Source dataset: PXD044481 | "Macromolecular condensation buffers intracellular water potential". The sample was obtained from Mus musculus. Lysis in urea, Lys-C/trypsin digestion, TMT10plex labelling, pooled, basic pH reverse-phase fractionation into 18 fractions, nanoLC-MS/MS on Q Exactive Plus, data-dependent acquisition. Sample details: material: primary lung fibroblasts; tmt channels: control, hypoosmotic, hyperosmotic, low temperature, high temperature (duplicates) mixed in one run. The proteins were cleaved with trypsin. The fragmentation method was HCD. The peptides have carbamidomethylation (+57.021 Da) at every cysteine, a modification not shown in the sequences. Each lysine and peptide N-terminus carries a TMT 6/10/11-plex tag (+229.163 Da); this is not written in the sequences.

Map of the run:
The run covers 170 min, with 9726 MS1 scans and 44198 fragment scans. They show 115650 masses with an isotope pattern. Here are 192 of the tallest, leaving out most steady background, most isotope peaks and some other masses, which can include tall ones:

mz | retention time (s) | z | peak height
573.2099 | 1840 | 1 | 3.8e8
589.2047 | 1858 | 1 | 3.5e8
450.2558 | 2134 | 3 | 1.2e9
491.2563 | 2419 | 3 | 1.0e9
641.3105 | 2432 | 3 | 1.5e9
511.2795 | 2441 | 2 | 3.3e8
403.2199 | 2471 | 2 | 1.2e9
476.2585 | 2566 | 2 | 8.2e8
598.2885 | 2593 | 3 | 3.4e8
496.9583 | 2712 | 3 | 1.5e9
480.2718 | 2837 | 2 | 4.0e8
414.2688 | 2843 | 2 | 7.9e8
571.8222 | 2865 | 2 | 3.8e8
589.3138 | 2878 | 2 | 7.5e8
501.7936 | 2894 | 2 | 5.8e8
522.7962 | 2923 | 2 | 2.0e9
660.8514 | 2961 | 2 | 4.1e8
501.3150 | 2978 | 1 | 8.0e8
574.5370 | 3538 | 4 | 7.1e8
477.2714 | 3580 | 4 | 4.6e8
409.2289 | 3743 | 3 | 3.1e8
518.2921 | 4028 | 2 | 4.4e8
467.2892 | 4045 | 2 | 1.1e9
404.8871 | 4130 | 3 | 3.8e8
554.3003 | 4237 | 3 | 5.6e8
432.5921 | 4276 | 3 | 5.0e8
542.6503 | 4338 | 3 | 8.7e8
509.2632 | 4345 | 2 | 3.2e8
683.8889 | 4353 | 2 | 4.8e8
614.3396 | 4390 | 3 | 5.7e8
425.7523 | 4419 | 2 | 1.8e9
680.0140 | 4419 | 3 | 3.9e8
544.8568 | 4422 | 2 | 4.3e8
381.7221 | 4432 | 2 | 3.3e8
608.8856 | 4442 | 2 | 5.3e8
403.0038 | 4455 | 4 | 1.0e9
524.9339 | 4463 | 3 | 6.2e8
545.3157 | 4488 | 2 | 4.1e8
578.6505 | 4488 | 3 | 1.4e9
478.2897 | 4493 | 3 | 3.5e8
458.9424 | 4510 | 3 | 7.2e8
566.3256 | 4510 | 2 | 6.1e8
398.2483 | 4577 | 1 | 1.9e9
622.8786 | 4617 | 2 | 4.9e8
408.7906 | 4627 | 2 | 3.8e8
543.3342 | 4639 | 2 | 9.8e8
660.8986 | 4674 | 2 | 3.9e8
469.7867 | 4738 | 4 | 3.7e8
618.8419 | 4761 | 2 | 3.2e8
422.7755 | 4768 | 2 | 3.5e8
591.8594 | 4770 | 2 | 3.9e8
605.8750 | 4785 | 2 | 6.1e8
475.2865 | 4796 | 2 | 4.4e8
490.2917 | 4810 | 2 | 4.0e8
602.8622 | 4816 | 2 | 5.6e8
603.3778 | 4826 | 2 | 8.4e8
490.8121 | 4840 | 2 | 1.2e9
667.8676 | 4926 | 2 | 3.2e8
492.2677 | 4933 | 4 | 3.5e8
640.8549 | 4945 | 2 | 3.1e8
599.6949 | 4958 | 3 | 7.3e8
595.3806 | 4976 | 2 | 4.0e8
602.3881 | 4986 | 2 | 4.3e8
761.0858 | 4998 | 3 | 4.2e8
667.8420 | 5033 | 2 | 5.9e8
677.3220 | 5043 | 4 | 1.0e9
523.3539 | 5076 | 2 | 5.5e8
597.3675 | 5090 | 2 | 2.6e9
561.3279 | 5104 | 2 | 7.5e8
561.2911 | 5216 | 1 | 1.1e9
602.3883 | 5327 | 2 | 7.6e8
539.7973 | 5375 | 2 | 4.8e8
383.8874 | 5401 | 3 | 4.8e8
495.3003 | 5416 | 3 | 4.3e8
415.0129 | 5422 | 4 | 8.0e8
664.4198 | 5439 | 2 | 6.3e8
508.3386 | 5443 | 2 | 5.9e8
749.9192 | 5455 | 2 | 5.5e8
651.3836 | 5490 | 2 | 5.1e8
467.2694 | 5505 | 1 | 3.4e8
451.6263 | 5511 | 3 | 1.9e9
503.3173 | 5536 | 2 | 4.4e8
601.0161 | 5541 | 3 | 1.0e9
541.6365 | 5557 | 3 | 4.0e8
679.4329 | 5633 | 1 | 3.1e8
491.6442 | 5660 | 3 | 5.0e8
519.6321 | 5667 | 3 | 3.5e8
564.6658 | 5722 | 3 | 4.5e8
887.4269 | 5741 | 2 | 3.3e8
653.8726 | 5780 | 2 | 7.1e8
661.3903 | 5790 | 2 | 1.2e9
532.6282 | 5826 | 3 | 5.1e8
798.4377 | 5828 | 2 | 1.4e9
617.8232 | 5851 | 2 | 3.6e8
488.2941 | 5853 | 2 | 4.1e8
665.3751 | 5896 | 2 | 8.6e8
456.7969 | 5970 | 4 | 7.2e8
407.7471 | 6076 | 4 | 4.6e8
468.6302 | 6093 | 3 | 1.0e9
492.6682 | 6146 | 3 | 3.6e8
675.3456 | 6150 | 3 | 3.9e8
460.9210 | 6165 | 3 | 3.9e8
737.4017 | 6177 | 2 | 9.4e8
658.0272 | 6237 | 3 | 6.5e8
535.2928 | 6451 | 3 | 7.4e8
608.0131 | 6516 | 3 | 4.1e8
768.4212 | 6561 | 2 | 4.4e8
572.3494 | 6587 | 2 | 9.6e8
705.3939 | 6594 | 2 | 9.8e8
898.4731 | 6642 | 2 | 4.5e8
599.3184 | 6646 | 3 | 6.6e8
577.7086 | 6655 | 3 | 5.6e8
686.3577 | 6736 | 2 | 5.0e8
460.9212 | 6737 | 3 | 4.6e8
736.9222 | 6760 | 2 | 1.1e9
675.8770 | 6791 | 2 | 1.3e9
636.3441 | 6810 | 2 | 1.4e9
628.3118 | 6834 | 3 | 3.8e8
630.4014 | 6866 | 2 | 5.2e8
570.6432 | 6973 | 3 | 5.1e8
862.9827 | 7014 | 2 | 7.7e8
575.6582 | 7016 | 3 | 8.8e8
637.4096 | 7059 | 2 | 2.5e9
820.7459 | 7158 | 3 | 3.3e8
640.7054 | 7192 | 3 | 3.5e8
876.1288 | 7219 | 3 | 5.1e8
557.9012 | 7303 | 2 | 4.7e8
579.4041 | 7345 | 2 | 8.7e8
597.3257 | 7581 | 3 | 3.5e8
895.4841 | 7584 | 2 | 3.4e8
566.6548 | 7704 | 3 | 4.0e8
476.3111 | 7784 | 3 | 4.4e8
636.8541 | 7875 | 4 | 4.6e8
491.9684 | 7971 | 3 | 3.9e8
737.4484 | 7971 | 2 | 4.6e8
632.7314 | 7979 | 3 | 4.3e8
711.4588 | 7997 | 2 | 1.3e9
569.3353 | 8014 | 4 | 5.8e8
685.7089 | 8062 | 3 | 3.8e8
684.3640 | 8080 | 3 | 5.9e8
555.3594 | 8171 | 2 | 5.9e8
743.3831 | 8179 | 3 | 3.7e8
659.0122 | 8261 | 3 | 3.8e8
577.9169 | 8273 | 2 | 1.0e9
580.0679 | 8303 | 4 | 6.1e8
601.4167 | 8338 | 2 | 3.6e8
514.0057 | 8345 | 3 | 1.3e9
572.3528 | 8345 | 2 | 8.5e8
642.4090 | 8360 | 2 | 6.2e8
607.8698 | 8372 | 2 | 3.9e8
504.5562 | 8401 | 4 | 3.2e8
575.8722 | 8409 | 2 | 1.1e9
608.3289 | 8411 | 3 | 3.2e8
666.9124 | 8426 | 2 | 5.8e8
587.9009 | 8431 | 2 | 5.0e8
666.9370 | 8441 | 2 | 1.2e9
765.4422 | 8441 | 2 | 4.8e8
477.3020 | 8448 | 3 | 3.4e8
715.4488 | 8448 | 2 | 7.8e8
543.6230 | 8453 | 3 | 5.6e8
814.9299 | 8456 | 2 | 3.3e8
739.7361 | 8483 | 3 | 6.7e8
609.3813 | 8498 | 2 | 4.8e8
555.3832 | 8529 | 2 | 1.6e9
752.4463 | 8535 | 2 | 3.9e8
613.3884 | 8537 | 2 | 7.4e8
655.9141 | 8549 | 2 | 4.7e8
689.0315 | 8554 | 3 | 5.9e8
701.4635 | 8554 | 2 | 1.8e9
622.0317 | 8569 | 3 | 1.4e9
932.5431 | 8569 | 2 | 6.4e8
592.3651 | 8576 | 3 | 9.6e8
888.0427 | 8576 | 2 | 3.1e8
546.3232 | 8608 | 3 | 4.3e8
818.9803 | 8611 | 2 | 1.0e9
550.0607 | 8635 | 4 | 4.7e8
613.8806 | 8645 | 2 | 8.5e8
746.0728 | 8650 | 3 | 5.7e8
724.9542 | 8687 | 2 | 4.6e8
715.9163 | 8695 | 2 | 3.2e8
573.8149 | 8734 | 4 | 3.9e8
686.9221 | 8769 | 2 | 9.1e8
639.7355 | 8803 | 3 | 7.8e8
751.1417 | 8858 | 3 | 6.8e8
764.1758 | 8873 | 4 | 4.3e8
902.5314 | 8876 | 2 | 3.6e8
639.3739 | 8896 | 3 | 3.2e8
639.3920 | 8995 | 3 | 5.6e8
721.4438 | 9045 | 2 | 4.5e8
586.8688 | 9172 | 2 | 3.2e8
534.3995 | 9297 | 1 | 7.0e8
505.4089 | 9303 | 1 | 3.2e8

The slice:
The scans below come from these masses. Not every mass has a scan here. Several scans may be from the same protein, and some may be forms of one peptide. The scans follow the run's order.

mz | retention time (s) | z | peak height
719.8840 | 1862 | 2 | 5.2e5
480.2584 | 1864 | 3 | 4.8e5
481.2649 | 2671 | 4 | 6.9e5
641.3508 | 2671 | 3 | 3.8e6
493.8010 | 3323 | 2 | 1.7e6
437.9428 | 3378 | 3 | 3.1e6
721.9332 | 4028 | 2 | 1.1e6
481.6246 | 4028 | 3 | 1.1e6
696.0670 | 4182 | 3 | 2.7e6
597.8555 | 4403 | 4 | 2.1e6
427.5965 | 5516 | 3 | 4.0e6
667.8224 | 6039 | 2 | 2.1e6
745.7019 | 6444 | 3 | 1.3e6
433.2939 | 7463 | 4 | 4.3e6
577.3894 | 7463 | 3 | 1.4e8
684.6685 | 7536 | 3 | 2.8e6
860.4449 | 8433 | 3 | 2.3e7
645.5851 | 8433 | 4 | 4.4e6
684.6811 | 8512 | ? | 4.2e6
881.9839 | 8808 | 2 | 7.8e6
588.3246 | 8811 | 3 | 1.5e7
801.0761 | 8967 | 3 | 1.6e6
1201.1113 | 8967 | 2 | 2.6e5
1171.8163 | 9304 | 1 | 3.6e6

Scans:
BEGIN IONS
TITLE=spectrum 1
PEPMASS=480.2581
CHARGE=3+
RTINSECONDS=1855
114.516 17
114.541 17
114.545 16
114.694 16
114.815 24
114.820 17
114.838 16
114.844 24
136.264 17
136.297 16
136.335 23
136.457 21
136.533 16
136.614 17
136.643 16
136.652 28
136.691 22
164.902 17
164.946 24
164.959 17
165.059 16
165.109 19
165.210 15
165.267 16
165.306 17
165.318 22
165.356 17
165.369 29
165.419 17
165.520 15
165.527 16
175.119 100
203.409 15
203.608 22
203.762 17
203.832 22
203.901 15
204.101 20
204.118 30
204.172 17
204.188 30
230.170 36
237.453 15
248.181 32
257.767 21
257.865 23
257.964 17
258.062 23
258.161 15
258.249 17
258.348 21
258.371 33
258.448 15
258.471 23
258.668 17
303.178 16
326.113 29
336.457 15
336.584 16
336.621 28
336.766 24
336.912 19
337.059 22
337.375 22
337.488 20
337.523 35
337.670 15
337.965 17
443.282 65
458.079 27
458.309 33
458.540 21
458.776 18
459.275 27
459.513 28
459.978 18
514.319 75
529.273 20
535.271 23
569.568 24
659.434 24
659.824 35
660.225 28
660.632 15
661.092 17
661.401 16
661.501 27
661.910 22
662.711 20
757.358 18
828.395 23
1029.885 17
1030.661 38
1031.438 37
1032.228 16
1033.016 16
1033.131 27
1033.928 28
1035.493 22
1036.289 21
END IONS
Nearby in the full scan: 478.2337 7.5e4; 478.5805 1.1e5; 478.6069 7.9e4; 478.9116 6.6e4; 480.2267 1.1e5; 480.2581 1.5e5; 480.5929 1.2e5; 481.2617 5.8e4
Assignment: AAAAPAGGNPEQR
Confidence: 90%
Source protein: Male-specific lethal 1 homolog (Msl1, Q6PDM1)
Labelled peaks: 175.12: y1, 303.18: y2, 529.27: y4, 757.36: y7, 828.40: y8, 443.28: b3, 514.32: b4, 230.17: intact tag

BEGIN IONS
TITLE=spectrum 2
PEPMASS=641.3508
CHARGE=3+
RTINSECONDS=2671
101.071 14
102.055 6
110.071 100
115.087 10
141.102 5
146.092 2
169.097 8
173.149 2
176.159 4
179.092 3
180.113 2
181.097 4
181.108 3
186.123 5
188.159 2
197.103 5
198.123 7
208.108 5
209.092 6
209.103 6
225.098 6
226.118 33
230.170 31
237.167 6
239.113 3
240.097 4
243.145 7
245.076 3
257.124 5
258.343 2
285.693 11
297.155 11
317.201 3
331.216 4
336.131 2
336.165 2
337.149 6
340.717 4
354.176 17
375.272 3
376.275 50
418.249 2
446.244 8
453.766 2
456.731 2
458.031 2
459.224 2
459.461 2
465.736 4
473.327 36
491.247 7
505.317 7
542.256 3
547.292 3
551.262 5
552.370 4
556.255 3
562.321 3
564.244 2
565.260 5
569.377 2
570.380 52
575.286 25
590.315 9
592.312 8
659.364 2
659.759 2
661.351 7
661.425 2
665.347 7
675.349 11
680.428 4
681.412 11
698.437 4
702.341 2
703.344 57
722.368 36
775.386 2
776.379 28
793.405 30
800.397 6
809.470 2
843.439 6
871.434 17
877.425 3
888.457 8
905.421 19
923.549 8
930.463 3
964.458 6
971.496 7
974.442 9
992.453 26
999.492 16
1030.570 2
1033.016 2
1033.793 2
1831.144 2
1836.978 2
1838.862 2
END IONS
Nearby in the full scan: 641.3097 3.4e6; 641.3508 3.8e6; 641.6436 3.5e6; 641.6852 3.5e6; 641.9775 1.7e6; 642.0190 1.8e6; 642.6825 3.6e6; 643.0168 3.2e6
Assignment: SEEQPAQPQQPPK
Confidence: 99%
Source protein: GRAM domain-containing protein 4 (Gramd4, Q8CB44)
Labelled peaks: 376.28: y1, 473.33: y2, 237.17: y2²⁺, 570.38: y3, 285.69: y3²⁺, 698.44: y4, 923.55: y6, 317.20: b1, 446.24: b2, 575.29: b3, 703.34: b4, 800.40: b5, 871.43: b6, 999.49: b7, 552.37: y3-H2O, 680.43: y4-H2O, 681.41: y4-NH3, 809.47: y5-NH3, 453.77: y6-NH3²⁺, 418.25: a2, 547.29: a3, 675.35: a4, 843.44: a6, 971.50: a7, 297.16: internal QPA, 354.18: internal QPQ, 101.07: Q immonium, 102.06: E immonium, 230.17: intact tag

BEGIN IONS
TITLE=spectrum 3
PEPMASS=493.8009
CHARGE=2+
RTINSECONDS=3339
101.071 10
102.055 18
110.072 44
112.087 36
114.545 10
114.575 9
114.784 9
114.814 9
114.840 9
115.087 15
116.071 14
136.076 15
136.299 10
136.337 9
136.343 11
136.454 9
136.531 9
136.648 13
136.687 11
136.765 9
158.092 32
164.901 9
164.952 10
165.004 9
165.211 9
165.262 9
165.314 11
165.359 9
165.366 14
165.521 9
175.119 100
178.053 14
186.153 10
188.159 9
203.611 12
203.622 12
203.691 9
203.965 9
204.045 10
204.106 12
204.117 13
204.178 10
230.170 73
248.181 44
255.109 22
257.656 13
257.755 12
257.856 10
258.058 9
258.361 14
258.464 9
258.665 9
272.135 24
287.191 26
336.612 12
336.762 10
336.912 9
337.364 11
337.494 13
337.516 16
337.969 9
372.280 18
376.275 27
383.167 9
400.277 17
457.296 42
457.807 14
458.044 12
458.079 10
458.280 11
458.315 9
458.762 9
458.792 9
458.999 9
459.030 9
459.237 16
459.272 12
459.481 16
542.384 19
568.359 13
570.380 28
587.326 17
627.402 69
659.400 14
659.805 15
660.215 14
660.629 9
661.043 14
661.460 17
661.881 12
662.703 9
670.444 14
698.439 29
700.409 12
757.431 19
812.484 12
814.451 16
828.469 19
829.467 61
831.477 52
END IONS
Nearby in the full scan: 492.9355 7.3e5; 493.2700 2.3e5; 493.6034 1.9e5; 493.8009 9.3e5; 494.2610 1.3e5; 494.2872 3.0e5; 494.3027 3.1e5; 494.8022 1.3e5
Assignment: GLGLGANR
Confidence: 99%
Source protein: G-patch domain and KOW motifs-containing protein (Gpkow, Q56A08)
Labelled peaks: 175.12: y1, 587.33: y6, 700.41: y7, 287.19: b1, 400.28: b2, 457.30: b3, 570.38: b4, 627.40: b5, 698.44: b6, 812.48: b7, 158.09: y1-NH3, 272.14: y2-NH3, 372.28: a2, 542.38: a4, 670.44: a6, 112.09: R-NH3 immonium, 230.17: intact tag

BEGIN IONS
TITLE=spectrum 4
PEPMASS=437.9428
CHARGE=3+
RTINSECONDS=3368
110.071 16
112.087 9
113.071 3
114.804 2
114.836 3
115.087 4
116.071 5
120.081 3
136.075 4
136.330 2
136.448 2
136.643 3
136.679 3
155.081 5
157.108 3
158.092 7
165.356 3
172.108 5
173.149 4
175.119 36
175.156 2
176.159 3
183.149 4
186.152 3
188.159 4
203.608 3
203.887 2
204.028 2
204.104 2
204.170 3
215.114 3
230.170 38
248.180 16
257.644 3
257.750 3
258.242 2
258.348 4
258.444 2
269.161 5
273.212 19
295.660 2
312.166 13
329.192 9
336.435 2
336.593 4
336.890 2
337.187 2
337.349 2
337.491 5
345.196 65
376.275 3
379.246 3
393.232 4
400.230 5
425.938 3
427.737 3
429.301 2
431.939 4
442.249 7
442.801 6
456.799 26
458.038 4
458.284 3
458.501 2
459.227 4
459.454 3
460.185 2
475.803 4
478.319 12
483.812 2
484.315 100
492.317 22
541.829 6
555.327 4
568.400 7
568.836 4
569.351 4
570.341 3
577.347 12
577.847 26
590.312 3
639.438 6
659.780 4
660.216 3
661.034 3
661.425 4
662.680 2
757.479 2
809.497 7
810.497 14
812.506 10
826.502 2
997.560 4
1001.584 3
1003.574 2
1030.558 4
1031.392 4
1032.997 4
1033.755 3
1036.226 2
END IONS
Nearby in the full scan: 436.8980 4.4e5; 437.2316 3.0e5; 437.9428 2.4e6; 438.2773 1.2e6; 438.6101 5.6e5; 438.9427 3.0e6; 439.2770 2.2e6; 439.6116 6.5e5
Assignment: DPLKAPGR
Confidence: 99%
Source protein: Aladin (Aaas, P58742)
Labelled peaks: 175.12: y1, 329.19: y3, 400.23: y4, 757.48: y5, 379.25: y5²⁺, 484.32: y7²⁺, 345.20: b1, 442.25: b2, 555.33: b3, 456.80: b4²⁺, 492.32: b5²⁺, 569.35: b7²⁺, 157.11: y1-H2O, 158.09: y1-NH3, 215.11: y2-NH3, 312.17: y3-NH3, 475.80: y7-NH3²⁺, 431.94: parent-H2O³⁺, 155.08: internal PG, 429.30: internal KA, 568.40: internal PLK, 639.44: internal PLKA, 112.09: R-NH3 immonium, 230.17: intact tag

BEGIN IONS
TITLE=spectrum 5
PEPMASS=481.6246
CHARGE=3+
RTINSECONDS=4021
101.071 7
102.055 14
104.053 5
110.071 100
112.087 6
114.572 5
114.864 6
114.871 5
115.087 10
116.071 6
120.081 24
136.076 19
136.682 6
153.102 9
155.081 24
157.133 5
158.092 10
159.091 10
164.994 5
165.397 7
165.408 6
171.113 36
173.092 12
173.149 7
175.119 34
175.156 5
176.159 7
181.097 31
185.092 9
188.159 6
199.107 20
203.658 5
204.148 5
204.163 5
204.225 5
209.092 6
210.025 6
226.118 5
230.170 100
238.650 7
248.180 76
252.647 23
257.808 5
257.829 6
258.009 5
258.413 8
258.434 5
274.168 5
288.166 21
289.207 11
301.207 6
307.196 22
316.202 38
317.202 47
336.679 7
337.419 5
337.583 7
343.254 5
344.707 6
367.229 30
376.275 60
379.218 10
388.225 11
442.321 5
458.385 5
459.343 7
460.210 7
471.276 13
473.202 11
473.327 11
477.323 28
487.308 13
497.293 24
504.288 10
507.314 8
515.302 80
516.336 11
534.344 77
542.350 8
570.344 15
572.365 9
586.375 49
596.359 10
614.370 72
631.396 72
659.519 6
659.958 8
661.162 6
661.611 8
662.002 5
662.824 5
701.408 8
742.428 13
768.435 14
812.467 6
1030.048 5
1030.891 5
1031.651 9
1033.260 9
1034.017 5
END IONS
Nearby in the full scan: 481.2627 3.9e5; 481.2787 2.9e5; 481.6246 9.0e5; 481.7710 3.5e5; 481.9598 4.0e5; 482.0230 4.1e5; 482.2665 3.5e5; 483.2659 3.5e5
Assignment: SPTVPTPGTK
Confidence: 99%
Source protein: Calmodulin-regulated spectrin-associated protein 1 (Camsap1, A2AHC3)
Labelled peaks: 376.28: y1, 477.32: y2, 534.34: y3, 631.40: y4, 316.20: y4²⁺, 317.20: b1, 515.30: b3, 614.37: b4, 812.47: b6, 516.34: y3-H2O, 307.20: y4-H2O²⁺, 497.29: b3-H2O, 596.36: b4-H2O, 289.21: a1, 487.31: a3, 586.38: a4, 230.17: intact tag

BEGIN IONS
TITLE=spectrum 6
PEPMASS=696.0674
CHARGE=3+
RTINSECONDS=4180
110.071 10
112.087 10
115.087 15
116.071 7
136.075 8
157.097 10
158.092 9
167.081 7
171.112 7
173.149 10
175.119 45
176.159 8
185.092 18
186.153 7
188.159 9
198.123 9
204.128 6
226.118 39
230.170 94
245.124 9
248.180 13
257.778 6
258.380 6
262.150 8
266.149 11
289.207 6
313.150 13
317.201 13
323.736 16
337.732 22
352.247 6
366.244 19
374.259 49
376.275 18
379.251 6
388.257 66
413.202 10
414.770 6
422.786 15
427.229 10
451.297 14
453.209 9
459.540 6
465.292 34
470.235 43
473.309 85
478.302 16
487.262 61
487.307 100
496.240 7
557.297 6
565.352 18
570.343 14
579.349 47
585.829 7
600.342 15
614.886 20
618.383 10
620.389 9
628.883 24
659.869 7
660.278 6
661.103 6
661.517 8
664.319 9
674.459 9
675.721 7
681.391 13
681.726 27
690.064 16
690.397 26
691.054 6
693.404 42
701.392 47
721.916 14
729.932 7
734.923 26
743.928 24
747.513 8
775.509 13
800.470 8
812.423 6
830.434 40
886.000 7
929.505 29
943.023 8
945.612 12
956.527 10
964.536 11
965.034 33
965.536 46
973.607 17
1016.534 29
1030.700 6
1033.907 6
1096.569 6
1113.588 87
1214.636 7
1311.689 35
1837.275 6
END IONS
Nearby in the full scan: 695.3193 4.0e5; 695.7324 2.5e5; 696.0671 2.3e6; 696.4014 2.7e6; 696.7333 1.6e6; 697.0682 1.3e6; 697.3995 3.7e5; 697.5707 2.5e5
Assignment: SKTPTPSVETLPQSR
Confidence: 99%
Source protein: Calmodulin-regulated spectrin-associated protein 1 (Camsap1, A2AHC3)
Labelled peaks: 175.12: y1, 262.15: y2, 487.26: y4, 600.34: y5, 701.39: y6, 830.43: y7, 929.51: y8, 1016.53: y9, 1113.59: y10, 557.30: y10²⁺, 1214.64: y11, 1311.69: y12, 317.20: b1, 674.46: b2, 337.73: b2²⁺, 775.51: b3, 388.26: b3²⁺, 973.61: b5, 487.31: b5²⁺, 579.35: b7²⁺, 628.88: b8²⁺, 693.40: b9²⁺, 743.93: b10²⁺, 800.47: b11²⁺, 158.09: y1-NH3, 245.12: y2-NH3, 470.24: y4-NH3, 812.42: y7-H2O, 1096.57: y10-NH3, 379.25: b3-H2O²⁺, 478.30: b5-H2O²⁺, 570.34: b7-H2O²⁺, 734.92: b10-H2O²⁺, 289.21: a1, 747.51: a3, 945.61: a5, 690.06: parent-H2O³⁺, 690.40: parent-NH3³⁺, 157.10: internal PS-CO, 167.08: internal PS-H2O, 185.09: internal PS, 198.12: internal PQ-CO, 226.12: internal PQ, 313.15: internal PQS, 413.20: internal PSVE, 112.09: R-NH3 immonium, 230.17: intact tag

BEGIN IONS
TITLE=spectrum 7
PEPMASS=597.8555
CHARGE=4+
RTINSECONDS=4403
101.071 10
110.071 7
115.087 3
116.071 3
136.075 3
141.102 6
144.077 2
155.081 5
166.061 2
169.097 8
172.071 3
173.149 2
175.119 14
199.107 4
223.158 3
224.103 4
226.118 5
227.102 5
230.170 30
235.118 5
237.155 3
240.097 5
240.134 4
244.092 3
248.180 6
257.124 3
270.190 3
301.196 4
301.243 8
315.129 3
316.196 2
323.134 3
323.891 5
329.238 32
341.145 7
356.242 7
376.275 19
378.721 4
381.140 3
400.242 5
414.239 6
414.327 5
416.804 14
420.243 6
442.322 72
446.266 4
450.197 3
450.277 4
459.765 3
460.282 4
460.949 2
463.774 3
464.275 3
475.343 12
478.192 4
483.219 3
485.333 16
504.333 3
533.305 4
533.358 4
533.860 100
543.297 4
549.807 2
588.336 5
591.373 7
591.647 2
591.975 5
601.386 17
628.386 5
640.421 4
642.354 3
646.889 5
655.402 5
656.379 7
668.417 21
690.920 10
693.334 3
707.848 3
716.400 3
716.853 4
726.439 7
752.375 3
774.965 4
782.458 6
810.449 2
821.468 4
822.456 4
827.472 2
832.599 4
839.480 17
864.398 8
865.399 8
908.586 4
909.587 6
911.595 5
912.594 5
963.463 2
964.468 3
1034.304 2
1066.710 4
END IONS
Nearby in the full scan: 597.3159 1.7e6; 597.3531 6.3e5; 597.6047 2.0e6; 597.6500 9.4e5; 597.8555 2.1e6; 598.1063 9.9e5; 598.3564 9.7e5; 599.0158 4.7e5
Assignment: VIPENGPAAQDPHKVK via the M+1 peak
Confidence: 99%
Source protein: 2-oxoglutarate dehydrogenase complex component E1 (Ogdh, Q60597)
Labelled peaks: 376.28: y1, 475.34: y2, 832.60: y3, 416.80: y3²⁺, 485.33: y4²⁺, 323.89: y4³⁺, 1066.71: y5, 533.86: y5²⁺, 356.24: y5³⁺, 591.37: y6²⁺, 655.40: y7²⁺, 690.92: y8²⁺, 460.95: y8³⁺, 726.44: y9²⁺, 774.97: y10²⁺, 329.24: b1, 442.32: b2, 668.42: b4, 782.46: b5, 839.48: b6, 646.89: y7-NH3²⁺, 821.47: b6-H2O, 822.46: b6-NH3, 301.24: a1, 414.33: a2, 640.42: a4, 141.10: internal PA-CO, 144.08: internal NG-CO, 155.08: internal GP, 169.10: internal PA, 172.07: internal NG, 199.11: internal PE-CO, 226.12: internal GPA, 227.10: internal PE, 235.12: internal PH, 240.13: internal PAA, 244.09: internal EN, 315.13: internal AQD, 323.13: internal PEN-H2O, 341.15: internal PEN, 483.22: internal PAAQD, 101.07: Q immonium, 110.07: H immonium, 230.17: intact tag

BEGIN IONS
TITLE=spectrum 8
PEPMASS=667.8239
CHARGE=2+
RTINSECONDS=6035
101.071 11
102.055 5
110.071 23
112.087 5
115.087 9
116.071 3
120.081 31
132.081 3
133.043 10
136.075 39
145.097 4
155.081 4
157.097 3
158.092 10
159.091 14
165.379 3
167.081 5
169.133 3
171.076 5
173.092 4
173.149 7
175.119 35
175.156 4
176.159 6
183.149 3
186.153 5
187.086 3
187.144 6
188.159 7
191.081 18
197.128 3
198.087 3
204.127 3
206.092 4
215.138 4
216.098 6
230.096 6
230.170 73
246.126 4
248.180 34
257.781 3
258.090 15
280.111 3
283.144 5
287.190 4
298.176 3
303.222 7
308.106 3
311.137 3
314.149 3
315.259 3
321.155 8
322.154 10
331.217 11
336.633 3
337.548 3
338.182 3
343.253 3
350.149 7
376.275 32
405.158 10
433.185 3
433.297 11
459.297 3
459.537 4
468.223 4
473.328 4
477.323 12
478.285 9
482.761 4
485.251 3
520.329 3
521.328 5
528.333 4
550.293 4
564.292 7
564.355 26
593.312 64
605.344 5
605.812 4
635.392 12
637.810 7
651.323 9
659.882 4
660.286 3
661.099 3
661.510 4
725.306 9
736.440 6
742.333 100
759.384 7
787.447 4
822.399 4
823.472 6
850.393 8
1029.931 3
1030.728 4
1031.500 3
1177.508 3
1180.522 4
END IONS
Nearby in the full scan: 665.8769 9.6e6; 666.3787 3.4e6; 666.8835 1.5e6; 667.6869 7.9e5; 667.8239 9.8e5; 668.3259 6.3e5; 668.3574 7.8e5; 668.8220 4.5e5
Assignment: TFDPCFYR
Confidence: 99%
Source protein: UDP-GlcNAc:betaGal beta-1,3-N-acetylglucosaminyltransferase 9 (B3gnt9, Q8VI16)
Labelled peaks: 175.12: y1, 338.18: y2, 485.25: y3, 742.33: y5, 331.22: b1, 478.29: b2, 593.31: b3, 850.39: b5, 158.09: y1-NH3, 321.16: y2-NH3, 468.22: y3-NH3, 725.31: y5-NH3, 303.22: a1, 822.40: a5, 405.16: internal PCF, 112.09: R-NH3 immonium, 120.08: F immonium, 133.04: C(cam) immonium, 136.08: Y immonium, 230.17: intact tag

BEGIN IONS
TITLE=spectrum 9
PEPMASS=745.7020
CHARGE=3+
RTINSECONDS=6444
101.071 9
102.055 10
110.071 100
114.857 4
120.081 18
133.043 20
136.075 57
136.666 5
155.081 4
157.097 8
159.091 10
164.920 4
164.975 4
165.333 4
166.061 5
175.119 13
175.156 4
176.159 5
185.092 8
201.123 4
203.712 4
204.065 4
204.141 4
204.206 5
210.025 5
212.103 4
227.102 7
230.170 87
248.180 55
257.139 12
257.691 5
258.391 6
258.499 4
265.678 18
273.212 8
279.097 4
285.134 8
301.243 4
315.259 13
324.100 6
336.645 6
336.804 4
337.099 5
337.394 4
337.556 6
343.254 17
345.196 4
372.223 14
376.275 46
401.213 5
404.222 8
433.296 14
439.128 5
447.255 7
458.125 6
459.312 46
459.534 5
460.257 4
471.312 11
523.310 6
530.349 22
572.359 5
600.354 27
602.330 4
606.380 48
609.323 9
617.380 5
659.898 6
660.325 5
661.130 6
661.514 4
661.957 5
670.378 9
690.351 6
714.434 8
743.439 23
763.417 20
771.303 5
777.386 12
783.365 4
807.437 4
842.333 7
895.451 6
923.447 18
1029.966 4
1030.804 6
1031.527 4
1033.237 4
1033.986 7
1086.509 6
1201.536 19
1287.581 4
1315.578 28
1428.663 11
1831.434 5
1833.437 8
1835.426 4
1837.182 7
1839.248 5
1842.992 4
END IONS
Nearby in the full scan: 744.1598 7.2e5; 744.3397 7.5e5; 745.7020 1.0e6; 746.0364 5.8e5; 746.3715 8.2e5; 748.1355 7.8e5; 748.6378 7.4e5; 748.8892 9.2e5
Assignment: IQEYCYDNIHFM(+15.99)K
Confidence: 99%
Source protein: eIF5-mimic protein 2 (Bzw1, Q9CQC6)
Labelled peaks: 376.28: y1, 523.31: y2, 670.38: y3, 807.44: y4, 404.22: y4²⁺, 343.25: b1, 471.31: b2, 600.35: b3, 763.42: b4, 923.45: b5, 1086.51: b6, 1201.54: b7, 1315.58: b8, 1428.66: b9, 783.37: b10²⁺, 459.31: y2-CH4SO, 606.38: y3-CH4SO, 743.44: y4-CH4SO, 372.22: y4-CH4SO²⁺, 315.26: a1, 572.36: a3, 895.45: a5, 1287.58: a8, 439.13: internal CYD, 101.07: Q immonium, 102.06: E immonium, 110.07: H immonium, 120.08: F immonium, 133.04: C(cam) immonium, 136.08: Y immonium, 230.17: intact tag

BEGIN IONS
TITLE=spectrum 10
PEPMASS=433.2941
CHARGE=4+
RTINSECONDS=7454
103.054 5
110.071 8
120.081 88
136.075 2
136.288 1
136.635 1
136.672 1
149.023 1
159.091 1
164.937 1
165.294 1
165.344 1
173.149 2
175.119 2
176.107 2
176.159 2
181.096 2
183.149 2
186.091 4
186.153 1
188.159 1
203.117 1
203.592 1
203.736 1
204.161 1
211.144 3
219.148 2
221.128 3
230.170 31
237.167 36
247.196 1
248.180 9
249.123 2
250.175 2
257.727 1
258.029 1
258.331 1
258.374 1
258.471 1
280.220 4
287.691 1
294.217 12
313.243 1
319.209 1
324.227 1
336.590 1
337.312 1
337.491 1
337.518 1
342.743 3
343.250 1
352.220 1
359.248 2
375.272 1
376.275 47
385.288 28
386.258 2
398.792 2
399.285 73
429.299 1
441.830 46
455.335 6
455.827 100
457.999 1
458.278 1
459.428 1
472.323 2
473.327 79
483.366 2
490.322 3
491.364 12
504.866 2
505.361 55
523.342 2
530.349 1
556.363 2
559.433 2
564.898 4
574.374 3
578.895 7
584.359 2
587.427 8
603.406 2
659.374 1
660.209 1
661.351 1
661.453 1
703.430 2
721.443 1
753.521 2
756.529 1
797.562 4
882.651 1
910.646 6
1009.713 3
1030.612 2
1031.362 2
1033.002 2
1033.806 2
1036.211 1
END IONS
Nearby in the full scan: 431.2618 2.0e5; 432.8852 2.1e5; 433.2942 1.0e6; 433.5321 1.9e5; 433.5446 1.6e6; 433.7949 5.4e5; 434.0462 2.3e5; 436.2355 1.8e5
Assignment: KPLIVFTPK
Confidence: 99%
Source protein: 2-oxoglutarate dehydrogenase complex component E1 (Ogdh, Q60597)
Labelled peaks: 376.28: y1, 473.33: y2, 237.17: y2²⁺, 574.37: y3, 287.69: y3²⁺, 721.44: y4, 587.43: b1, 294.22: b1²⁺, 342.74: b2²⁺, 797.56: b3, 399.29: b3²⁺, 910.65: b4, 455.83: b4²⁺, 1009.71: b5, 505.36: b5²⁺, 578.90: b6²⁺, 359.25: y1-NH3, 556.36: y3-H2O, 703.43: y4-H2O, 352.22: y4-H2O²⁺, 559.43: a1, 882.65: a4, 183.15: internal PL-CO, 211.14: internal PL, 221.13: internal FT-CO, 249.12: internal FT, 324.23: internal PLI, 120.08: F immonium, 230.17: intact tag

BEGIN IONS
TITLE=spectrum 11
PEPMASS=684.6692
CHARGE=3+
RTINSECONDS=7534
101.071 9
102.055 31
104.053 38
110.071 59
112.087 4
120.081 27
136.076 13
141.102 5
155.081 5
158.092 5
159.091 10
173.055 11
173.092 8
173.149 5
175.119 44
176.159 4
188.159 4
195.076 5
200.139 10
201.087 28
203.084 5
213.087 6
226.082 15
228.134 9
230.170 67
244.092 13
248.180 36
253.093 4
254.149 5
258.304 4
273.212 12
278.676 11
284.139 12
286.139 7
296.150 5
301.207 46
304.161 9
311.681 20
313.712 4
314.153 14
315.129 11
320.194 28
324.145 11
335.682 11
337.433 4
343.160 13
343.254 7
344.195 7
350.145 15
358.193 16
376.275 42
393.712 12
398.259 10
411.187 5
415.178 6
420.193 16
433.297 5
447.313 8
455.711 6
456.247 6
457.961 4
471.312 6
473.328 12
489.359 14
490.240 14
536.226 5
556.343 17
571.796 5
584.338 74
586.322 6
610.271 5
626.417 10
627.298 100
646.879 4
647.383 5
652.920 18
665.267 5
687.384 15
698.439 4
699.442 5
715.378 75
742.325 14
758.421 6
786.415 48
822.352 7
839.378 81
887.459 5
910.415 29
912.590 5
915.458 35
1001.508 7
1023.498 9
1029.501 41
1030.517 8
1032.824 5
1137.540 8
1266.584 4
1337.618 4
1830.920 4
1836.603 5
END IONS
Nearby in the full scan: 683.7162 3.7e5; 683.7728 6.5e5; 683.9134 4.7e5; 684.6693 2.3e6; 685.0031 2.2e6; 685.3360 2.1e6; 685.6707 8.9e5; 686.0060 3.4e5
Assignment: APWMAENLAPDHWER
Confidence: 99%
Source protein: Major histocompatibility complex class I-related protein 1 (Mr1, Q8HWB0)
Labelled peaks: 175.12: y1, 304.16: y2, 490.24: y3, 627.30: y4, 314.15: y4²⁺, 742.33: y5, 839.38: y6, 420.19: y6²⁺, 910.42: y7, 455.71: y7²⁺, 1023.50: y8, 1137.54: y9, 1266.58: y10, 1337.62: y11, 301.21: b1, 398.26: b2, 584.34: b3, 715.38: b4, 786.42: b5, 915.46: b6, 1029.50: b7, 158.09: y1-NH3, 610.27: y4-NH3, 822.35: y6-NH3, 411.19: y6-H2O²⁺, 273.21: a1, 556.34: a3, 687.38: a4, 758.42: a5, 887.46: a6, 1001.51: a7, 173.09: internal AE-CO, 200.14: internal NL-CO, 201.09: internal AE, 203.08: internal MA, 213.09: internal PD, 226.08: internal EN-H2O, 228.13: internal NL, 244.09: internal EN, 253.09: internal DH, 284.14: internal PW, 296.15: internal HW-CO, 315.13: internal AEN, 324.15: internal HW, 350.15: internal PDH, 415.18: internal PWM, 536.23: internal PDHW, 665.27: internal PDHWE, 102.06: E immonium, 104.05: M immonium, 110.07: H immonium, 112.09: R-NH3 immonium, 159.09: W immonium, 230.17: intact tag

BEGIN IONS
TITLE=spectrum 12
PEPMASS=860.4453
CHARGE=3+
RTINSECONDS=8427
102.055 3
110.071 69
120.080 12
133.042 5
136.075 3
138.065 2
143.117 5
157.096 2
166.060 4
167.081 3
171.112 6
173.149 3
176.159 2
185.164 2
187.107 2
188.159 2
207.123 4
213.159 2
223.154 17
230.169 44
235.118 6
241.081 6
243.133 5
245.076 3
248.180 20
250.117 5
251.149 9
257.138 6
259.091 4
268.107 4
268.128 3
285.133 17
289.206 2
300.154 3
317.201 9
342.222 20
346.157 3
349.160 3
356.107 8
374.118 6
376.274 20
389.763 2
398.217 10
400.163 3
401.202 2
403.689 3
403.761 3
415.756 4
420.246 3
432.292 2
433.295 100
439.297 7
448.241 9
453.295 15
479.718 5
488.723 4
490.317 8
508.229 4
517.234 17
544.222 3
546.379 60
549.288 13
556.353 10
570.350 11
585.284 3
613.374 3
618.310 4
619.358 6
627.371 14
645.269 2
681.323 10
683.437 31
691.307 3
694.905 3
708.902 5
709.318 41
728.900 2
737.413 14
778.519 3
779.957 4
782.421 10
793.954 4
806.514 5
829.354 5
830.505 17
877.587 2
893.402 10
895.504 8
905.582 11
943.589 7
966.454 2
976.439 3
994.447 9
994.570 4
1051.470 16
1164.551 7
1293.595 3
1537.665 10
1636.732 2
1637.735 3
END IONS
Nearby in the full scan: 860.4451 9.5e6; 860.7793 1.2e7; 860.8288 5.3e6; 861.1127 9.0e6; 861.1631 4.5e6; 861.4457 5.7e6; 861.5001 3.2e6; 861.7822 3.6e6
Assignment: SMTCPSTGLEEDVLFHIGK
Confidence: 99%
Source protein: 2-oxoglutarate dehydrogenase complex component E1 (Ogdh, Q60597)
Labelled peaks: 376.27: y1, 433.30: y2, 546.38: y3, 683.44: y4, 342.22: y4²⁺, 830.51: y5, 415.76: y5²⁺, 943.59: y6, 317.20: b1, 448.24: b2, 549.29: b3, 709.32: b4, 893.40: b6, 994.45: b7, 1051.47: b8, 1164.55: b9, 1293.60: b10, 1537.67: b12, 1636.73: b13, 691.31: b4-H2O, 976.44: b7-H2O, 289.21: a1, 420.25: a2, 681.32: a4, 966.45: a7, 143.12: internal GL-CO, 171.11: internal GL, 185.16: internal VL-CO, 213.16: internal VL, 223.15: internal HI-CO, 241.08: internal EE-H2O, 243.13: internal LE, 245.08: internal ED, 251.15: internal HI, 257.14: internal FH-CO, 259.09: internal EE, 285.13: internal FH, 300.15: internal GLE, 356.11: internal EED-H2O, 374.12: internal EED, 398.22: internal LFH, 401.20: internal TGLE, 585.28: internal PSTGLE, 102.06: E immonium, 110.07: H immonium, 120.08: F immonium, 133.04: C(cam) immonium, 230.17: intact tag, 1637.74: b13 13C

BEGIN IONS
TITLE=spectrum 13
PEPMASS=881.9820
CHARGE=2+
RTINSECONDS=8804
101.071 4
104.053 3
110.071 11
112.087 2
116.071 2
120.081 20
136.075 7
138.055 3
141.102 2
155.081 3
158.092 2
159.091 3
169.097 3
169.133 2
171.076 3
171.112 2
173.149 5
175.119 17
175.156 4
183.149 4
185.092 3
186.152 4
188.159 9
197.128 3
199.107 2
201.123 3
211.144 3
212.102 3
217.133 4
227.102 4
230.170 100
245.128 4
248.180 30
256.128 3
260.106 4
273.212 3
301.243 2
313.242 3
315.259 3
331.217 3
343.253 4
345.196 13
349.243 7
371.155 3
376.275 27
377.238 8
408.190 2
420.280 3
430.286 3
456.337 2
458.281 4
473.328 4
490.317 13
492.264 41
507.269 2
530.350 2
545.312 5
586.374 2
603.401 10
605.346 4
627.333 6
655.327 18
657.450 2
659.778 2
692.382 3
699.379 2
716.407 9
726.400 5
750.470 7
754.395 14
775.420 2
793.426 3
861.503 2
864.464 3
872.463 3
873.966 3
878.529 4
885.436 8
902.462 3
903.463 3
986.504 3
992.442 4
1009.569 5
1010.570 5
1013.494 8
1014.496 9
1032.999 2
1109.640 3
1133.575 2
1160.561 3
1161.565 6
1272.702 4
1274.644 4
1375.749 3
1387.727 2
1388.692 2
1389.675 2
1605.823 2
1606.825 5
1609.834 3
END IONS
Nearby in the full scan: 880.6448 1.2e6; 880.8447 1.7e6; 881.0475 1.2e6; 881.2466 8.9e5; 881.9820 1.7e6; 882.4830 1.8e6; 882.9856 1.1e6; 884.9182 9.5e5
Assignment: FDYVMQFLNK
Confidence: 99%
Source protein: Glutaminase kidney isoform, mitochondrial (Gls, D3Z7P3)
Labelled peaks: 376.28: y1, 490.32: y2, 603.40: y3, 750.47: y4, 878.53: y5, 1009.57: y6, 377.24: b1, 492.26: b2, 655.33: b3, 754.40: b4, 885.44: b5, 1013.49: b6, 1160.56: b7, 586.37: y3-NH3, 861.50: y5-NH3, 349.24: a1, 627.33: a3, 726.40: a4, 101.07: Q immonium, 104.05: M immonium, 120.08: F immonium, 136.08: Y immonium, 230.17: intact tag, 1010.57: y6 13C, 1014.50: b6 13C

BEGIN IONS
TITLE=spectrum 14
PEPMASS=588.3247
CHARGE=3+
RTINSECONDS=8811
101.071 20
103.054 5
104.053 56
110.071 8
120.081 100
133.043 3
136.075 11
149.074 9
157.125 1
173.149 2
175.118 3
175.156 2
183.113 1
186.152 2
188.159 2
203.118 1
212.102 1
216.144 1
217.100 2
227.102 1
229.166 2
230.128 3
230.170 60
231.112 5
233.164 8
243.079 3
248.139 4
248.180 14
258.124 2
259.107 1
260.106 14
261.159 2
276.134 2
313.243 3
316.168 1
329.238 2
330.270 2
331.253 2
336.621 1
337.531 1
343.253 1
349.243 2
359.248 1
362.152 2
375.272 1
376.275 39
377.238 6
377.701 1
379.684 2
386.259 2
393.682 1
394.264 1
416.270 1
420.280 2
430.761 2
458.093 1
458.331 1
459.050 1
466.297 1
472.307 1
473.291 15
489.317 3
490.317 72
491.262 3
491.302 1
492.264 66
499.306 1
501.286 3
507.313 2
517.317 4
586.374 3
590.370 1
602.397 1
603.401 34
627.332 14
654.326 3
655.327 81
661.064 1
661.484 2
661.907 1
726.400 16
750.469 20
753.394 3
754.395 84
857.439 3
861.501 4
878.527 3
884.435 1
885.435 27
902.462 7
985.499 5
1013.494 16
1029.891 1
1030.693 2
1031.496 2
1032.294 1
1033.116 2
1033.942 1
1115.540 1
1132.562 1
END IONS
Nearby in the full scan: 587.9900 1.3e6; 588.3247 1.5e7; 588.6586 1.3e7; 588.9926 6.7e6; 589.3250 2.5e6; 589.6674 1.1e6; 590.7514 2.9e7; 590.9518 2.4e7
Same neutral mass as scan 13, in a different charge state and at about the same time. Shared peaks include scan 13's b4, b5, b6, y1, y2, y3, y4 and y5.
Assignment: FDYVMQFLNK
Confidence: 99%
Source protein: Glutaminase kidney isoform, mitochondrial (Gls, D3Z7P3)
Labelled peaks: 376.28: y1, 490.32: y2, 603.40: y3, 750.47: y4, 878.53: y5, 377.24: b1, 492.26: b2, 655.33: b3, 754.40: b4, 885.44: b5, 1013.49: b6, 359.25: y1-NH3, 472.31: y2-H2O, 473.29: y2-NH3, 586.37: y3-NH3, 861.50: y5-NH3, 349.24: a1, 627.33: a3, 726.40: a4, 857.44: a5, 985.50: a6, 233.16: internal FL-CO, 248.14: internal QF-CO, 260.11: internal MQ, 261.16: internal FL, 276.13: internal QF, 101.07: Q immonium, 104.05: M immonium, 120.08: F immonium, 136.08: Y immonium, 230.17: intact tag

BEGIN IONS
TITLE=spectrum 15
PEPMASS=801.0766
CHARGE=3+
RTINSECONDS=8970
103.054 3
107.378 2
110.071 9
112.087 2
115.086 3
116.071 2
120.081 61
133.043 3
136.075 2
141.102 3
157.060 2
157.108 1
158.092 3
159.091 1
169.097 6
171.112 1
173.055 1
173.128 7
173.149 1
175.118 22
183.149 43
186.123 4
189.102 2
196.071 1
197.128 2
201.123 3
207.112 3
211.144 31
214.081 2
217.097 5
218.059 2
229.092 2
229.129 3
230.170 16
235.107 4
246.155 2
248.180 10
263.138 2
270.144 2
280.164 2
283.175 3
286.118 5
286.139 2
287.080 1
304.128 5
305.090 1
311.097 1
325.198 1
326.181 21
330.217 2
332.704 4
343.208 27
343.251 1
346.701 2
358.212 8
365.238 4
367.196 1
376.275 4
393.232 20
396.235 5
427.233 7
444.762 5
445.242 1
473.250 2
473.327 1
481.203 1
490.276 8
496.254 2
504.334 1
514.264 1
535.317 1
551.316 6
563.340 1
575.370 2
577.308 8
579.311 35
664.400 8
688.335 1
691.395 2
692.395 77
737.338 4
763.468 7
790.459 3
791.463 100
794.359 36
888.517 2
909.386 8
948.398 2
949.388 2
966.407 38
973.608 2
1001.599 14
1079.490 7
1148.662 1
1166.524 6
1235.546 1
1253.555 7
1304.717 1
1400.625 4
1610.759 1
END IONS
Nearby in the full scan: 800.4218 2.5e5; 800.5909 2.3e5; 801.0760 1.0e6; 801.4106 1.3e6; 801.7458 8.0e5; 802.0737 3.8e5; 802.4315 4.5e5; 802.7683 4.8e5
Assignment: YWLVPIFSSLGDGCSFPAR
Confidence: 99%
Source protein: Palmitoyltransferase ZDHHC20 (Zdhhc20, Q5Y5T1)
Labelled peaks: 175.12: y1, 246.16: y2, 343.21: y3, 490.28: y4, 577.31: y5, 737.34: y6, 794.36: y7, 909.39: y8, 966.41: y9, 1079.49: y10, 1166.52: y11, 1253.56: y12, 1400.63: y13, 1610.76: y15, 393.23: b1, 579.31: b2, 692.40: b3, 791.46: b4, 888.52: b5, 1001.60: b6, 1148.66: b7, 157.11: y1-H2O, 158.09: y1-NH3, 229.13: y2-NH3, 325.20: y3-H2O, 326.18: y3-NH3, 473.25: y4-NH3, 948.40: y9-H2O, 949.39: y9-NH3, 1235.55: y12-H2O, 1304.72: b9-H2O, 365.24: a1, 551.32: a2, 664.40: a3, 763.47: a4, 973.61: a6, 141.10: internal PA-CO, 169.10: internal PA, 171.11: internal LG, 173.06: internal GD, 173.13: internal SL-CO, 183.15: internal PI-CO, 197.13: internal VP, 201.12: internal SL, 207.11: internal FS-CO, 211.14: internal PI, 217.10: internal FS-H2O, 218.06: internal GC, 235.11: internal FS, 286.14: internal LGD, 287.08: internal GCS-H2O, 305.09: internal GCS, 358.21: internal PIF, 445.24: internal PIFS, 112.09: R-NH3 immonium, 120.08: F immonium, 133.04: C(cam) immonium, 136.08: Y immonium, 159.09: W immonium, 230.17: intact tag

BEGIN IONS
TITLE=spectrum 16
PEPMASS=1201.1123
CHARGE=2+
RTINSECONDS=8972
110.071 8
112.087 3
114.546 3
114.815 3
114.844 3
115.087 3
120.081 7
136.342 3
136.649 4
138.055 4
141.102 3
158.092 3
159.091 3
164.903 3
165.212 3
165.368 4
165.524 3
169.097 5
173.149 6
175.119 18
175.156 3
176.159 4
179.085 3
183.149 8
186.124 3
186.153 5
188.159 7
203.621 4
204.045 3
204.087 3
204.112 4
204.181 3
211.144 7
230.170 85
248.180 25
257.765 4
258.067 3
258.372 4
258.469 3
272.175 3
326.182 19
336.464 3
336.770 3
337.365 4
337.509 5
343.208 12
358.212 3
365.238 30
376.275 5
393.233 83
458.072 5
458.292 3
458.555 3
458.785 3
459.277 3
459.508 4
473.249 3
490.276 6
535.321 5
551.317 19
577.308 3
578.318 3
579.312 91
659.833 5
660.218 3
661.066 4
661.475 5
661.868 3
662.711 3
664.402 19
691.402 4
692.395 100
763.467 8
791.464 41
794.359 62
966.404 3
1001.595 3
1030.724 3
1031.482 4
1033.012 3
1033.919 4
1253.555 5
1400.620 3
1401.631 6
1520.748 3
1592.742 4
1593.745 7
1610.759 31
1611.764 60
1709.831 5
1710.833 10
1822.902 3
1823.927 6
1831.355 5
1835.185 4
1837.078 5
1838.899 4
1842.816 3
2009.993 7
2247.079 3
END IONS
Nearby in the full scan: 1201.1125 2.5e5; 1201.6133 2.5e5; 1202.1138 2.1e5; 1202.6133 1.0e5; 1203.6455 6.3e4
Same neutral mass as scan 15, at another charge and at about the same time. Shared peaks include scan 15's y3, y4, y5, y7, y9, y12, y13 and y15.
Assignment: YWLVPIFSSLGDGCSFPAR
Confidence: 99%
Source protein: Palmitoyltransferase ZDHHC20 (Zdhhc20, Q5Y5T1)
Labelled peaks: 175.12: y1, 343.21: y3, 490.28: y4, 577.31: y5, 794.36: y7, 966.40: y9, 1253.56: y12, 1400.62: y13, 1610.76: y15, 1709.83: y16, 1822.90: y17, 393.23: b1, 579.31: b2, 692.40: b3, 791.46: b4, 1001.60: b6, 158.09: y1-NH3, 326.18: y3-NH3, 473.25: y4-NH3, 1592.74: y15-H2O, 1593.75: y15-NH3, 365.24: a1, 551.32: a2, 664.40: a3, 763.47: a4, 141.10: internal PA-CO, 169.10: internal PA, 183.15: internal PI-CO, 211.14: internal PI, 358.21: internal PIF, 112.09: R-NH3 immonium, 120.08: F immonium, 159.09: W immonium, 230.17: intact tag

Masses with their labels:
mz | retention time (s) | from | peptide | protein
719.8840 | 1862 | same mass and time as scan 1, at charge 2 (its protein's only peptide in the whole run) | AAAAPAGGNPEQR | Msl1 (rests on one peptide)
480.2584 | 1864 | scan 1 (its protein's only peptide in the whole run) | AAAAPAGGNPEQR | Msl1 (rests on one peptide)
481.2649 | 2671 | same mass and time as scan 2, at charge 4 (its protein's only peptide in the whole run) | SEEQPAQPQQPPK | Gramd4 (rests on one peptide)
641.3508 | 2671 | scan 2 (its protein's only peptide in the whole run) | SEEQPAQPQQPPK | Gramd4 (rests on one peptide)
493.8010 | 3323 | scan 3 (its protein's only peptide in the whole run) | GLGLGANR | Gpkow (rests on one peptide)
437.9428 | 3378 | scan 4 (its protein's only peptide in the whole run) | DPLKAPGR | Aaas (rests on one peptide)
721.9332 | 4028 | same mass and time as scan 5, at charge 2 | SPTVPTPGTK | Camsap1
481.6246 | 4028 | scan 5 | SPTVPTPGTK | Camsap1
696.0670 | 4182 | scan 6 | SKTPTPSVETLPQSR | Camsap1
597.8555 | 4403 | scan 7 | VIPENGPAAQDPHKVK via the M+1 peak | Ogdh
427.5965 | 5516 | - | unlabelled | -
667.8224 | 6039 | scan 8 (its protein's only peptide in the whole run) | TFDPCFYR | B3gnt9 (rests on one peptide)
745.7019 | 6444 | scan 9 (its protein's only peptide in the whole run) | IQEYCYDNIHFM(+15.99)K | Bzw1 (rests on one peptide)
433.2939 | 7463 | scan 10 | KPLIVFTPK | Ogdh
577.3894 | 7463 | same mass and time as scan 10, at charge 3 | KPLIVFTPK | Ogdh
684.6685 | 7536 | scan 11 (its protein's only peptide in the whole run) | APWMAENLAPDHWER | Mr1 (rests on one peptide)
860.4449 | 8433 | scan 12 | SMTCPSTGLEEDVLFHIGK | Ogdh
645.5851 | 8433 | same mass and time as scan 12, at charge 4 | SMTCPSTGLEEDVLFHIGK | Ogdh
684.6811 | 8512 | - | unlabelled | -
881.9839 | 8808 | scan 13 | FDYVMQFLNK | Gls
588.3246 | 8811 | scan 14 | FDYVMQFLNK | Gls
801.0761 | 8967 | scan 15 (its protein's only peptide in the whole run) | YWLVPIFSSLGDGCSFPAR | Zdhhc20 (rests on one peptide)
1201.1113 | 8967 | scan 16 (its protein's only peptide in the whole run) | YWLVPIFSSLGDGCSFPAR | Zdhhc20 (rests on one peptide)
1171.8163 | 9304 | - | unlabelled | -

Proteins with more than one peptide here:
- Scans 5 and 6: 2 peptides of Calmodulin-regulated spectrin-associated protein 1 (Camsap1, A2AHC3). These scans cover residues 1041-1050 and 1109-1123 of its 1581 residues.
- Scans 7, 10 and 12: 3 peptides of 2-oxoglutarate dehydrogenase complex component E1 (Ogdh, Q60597). These scans cover residues 601-619, 852-860 and 884-899 of its 1023 residues.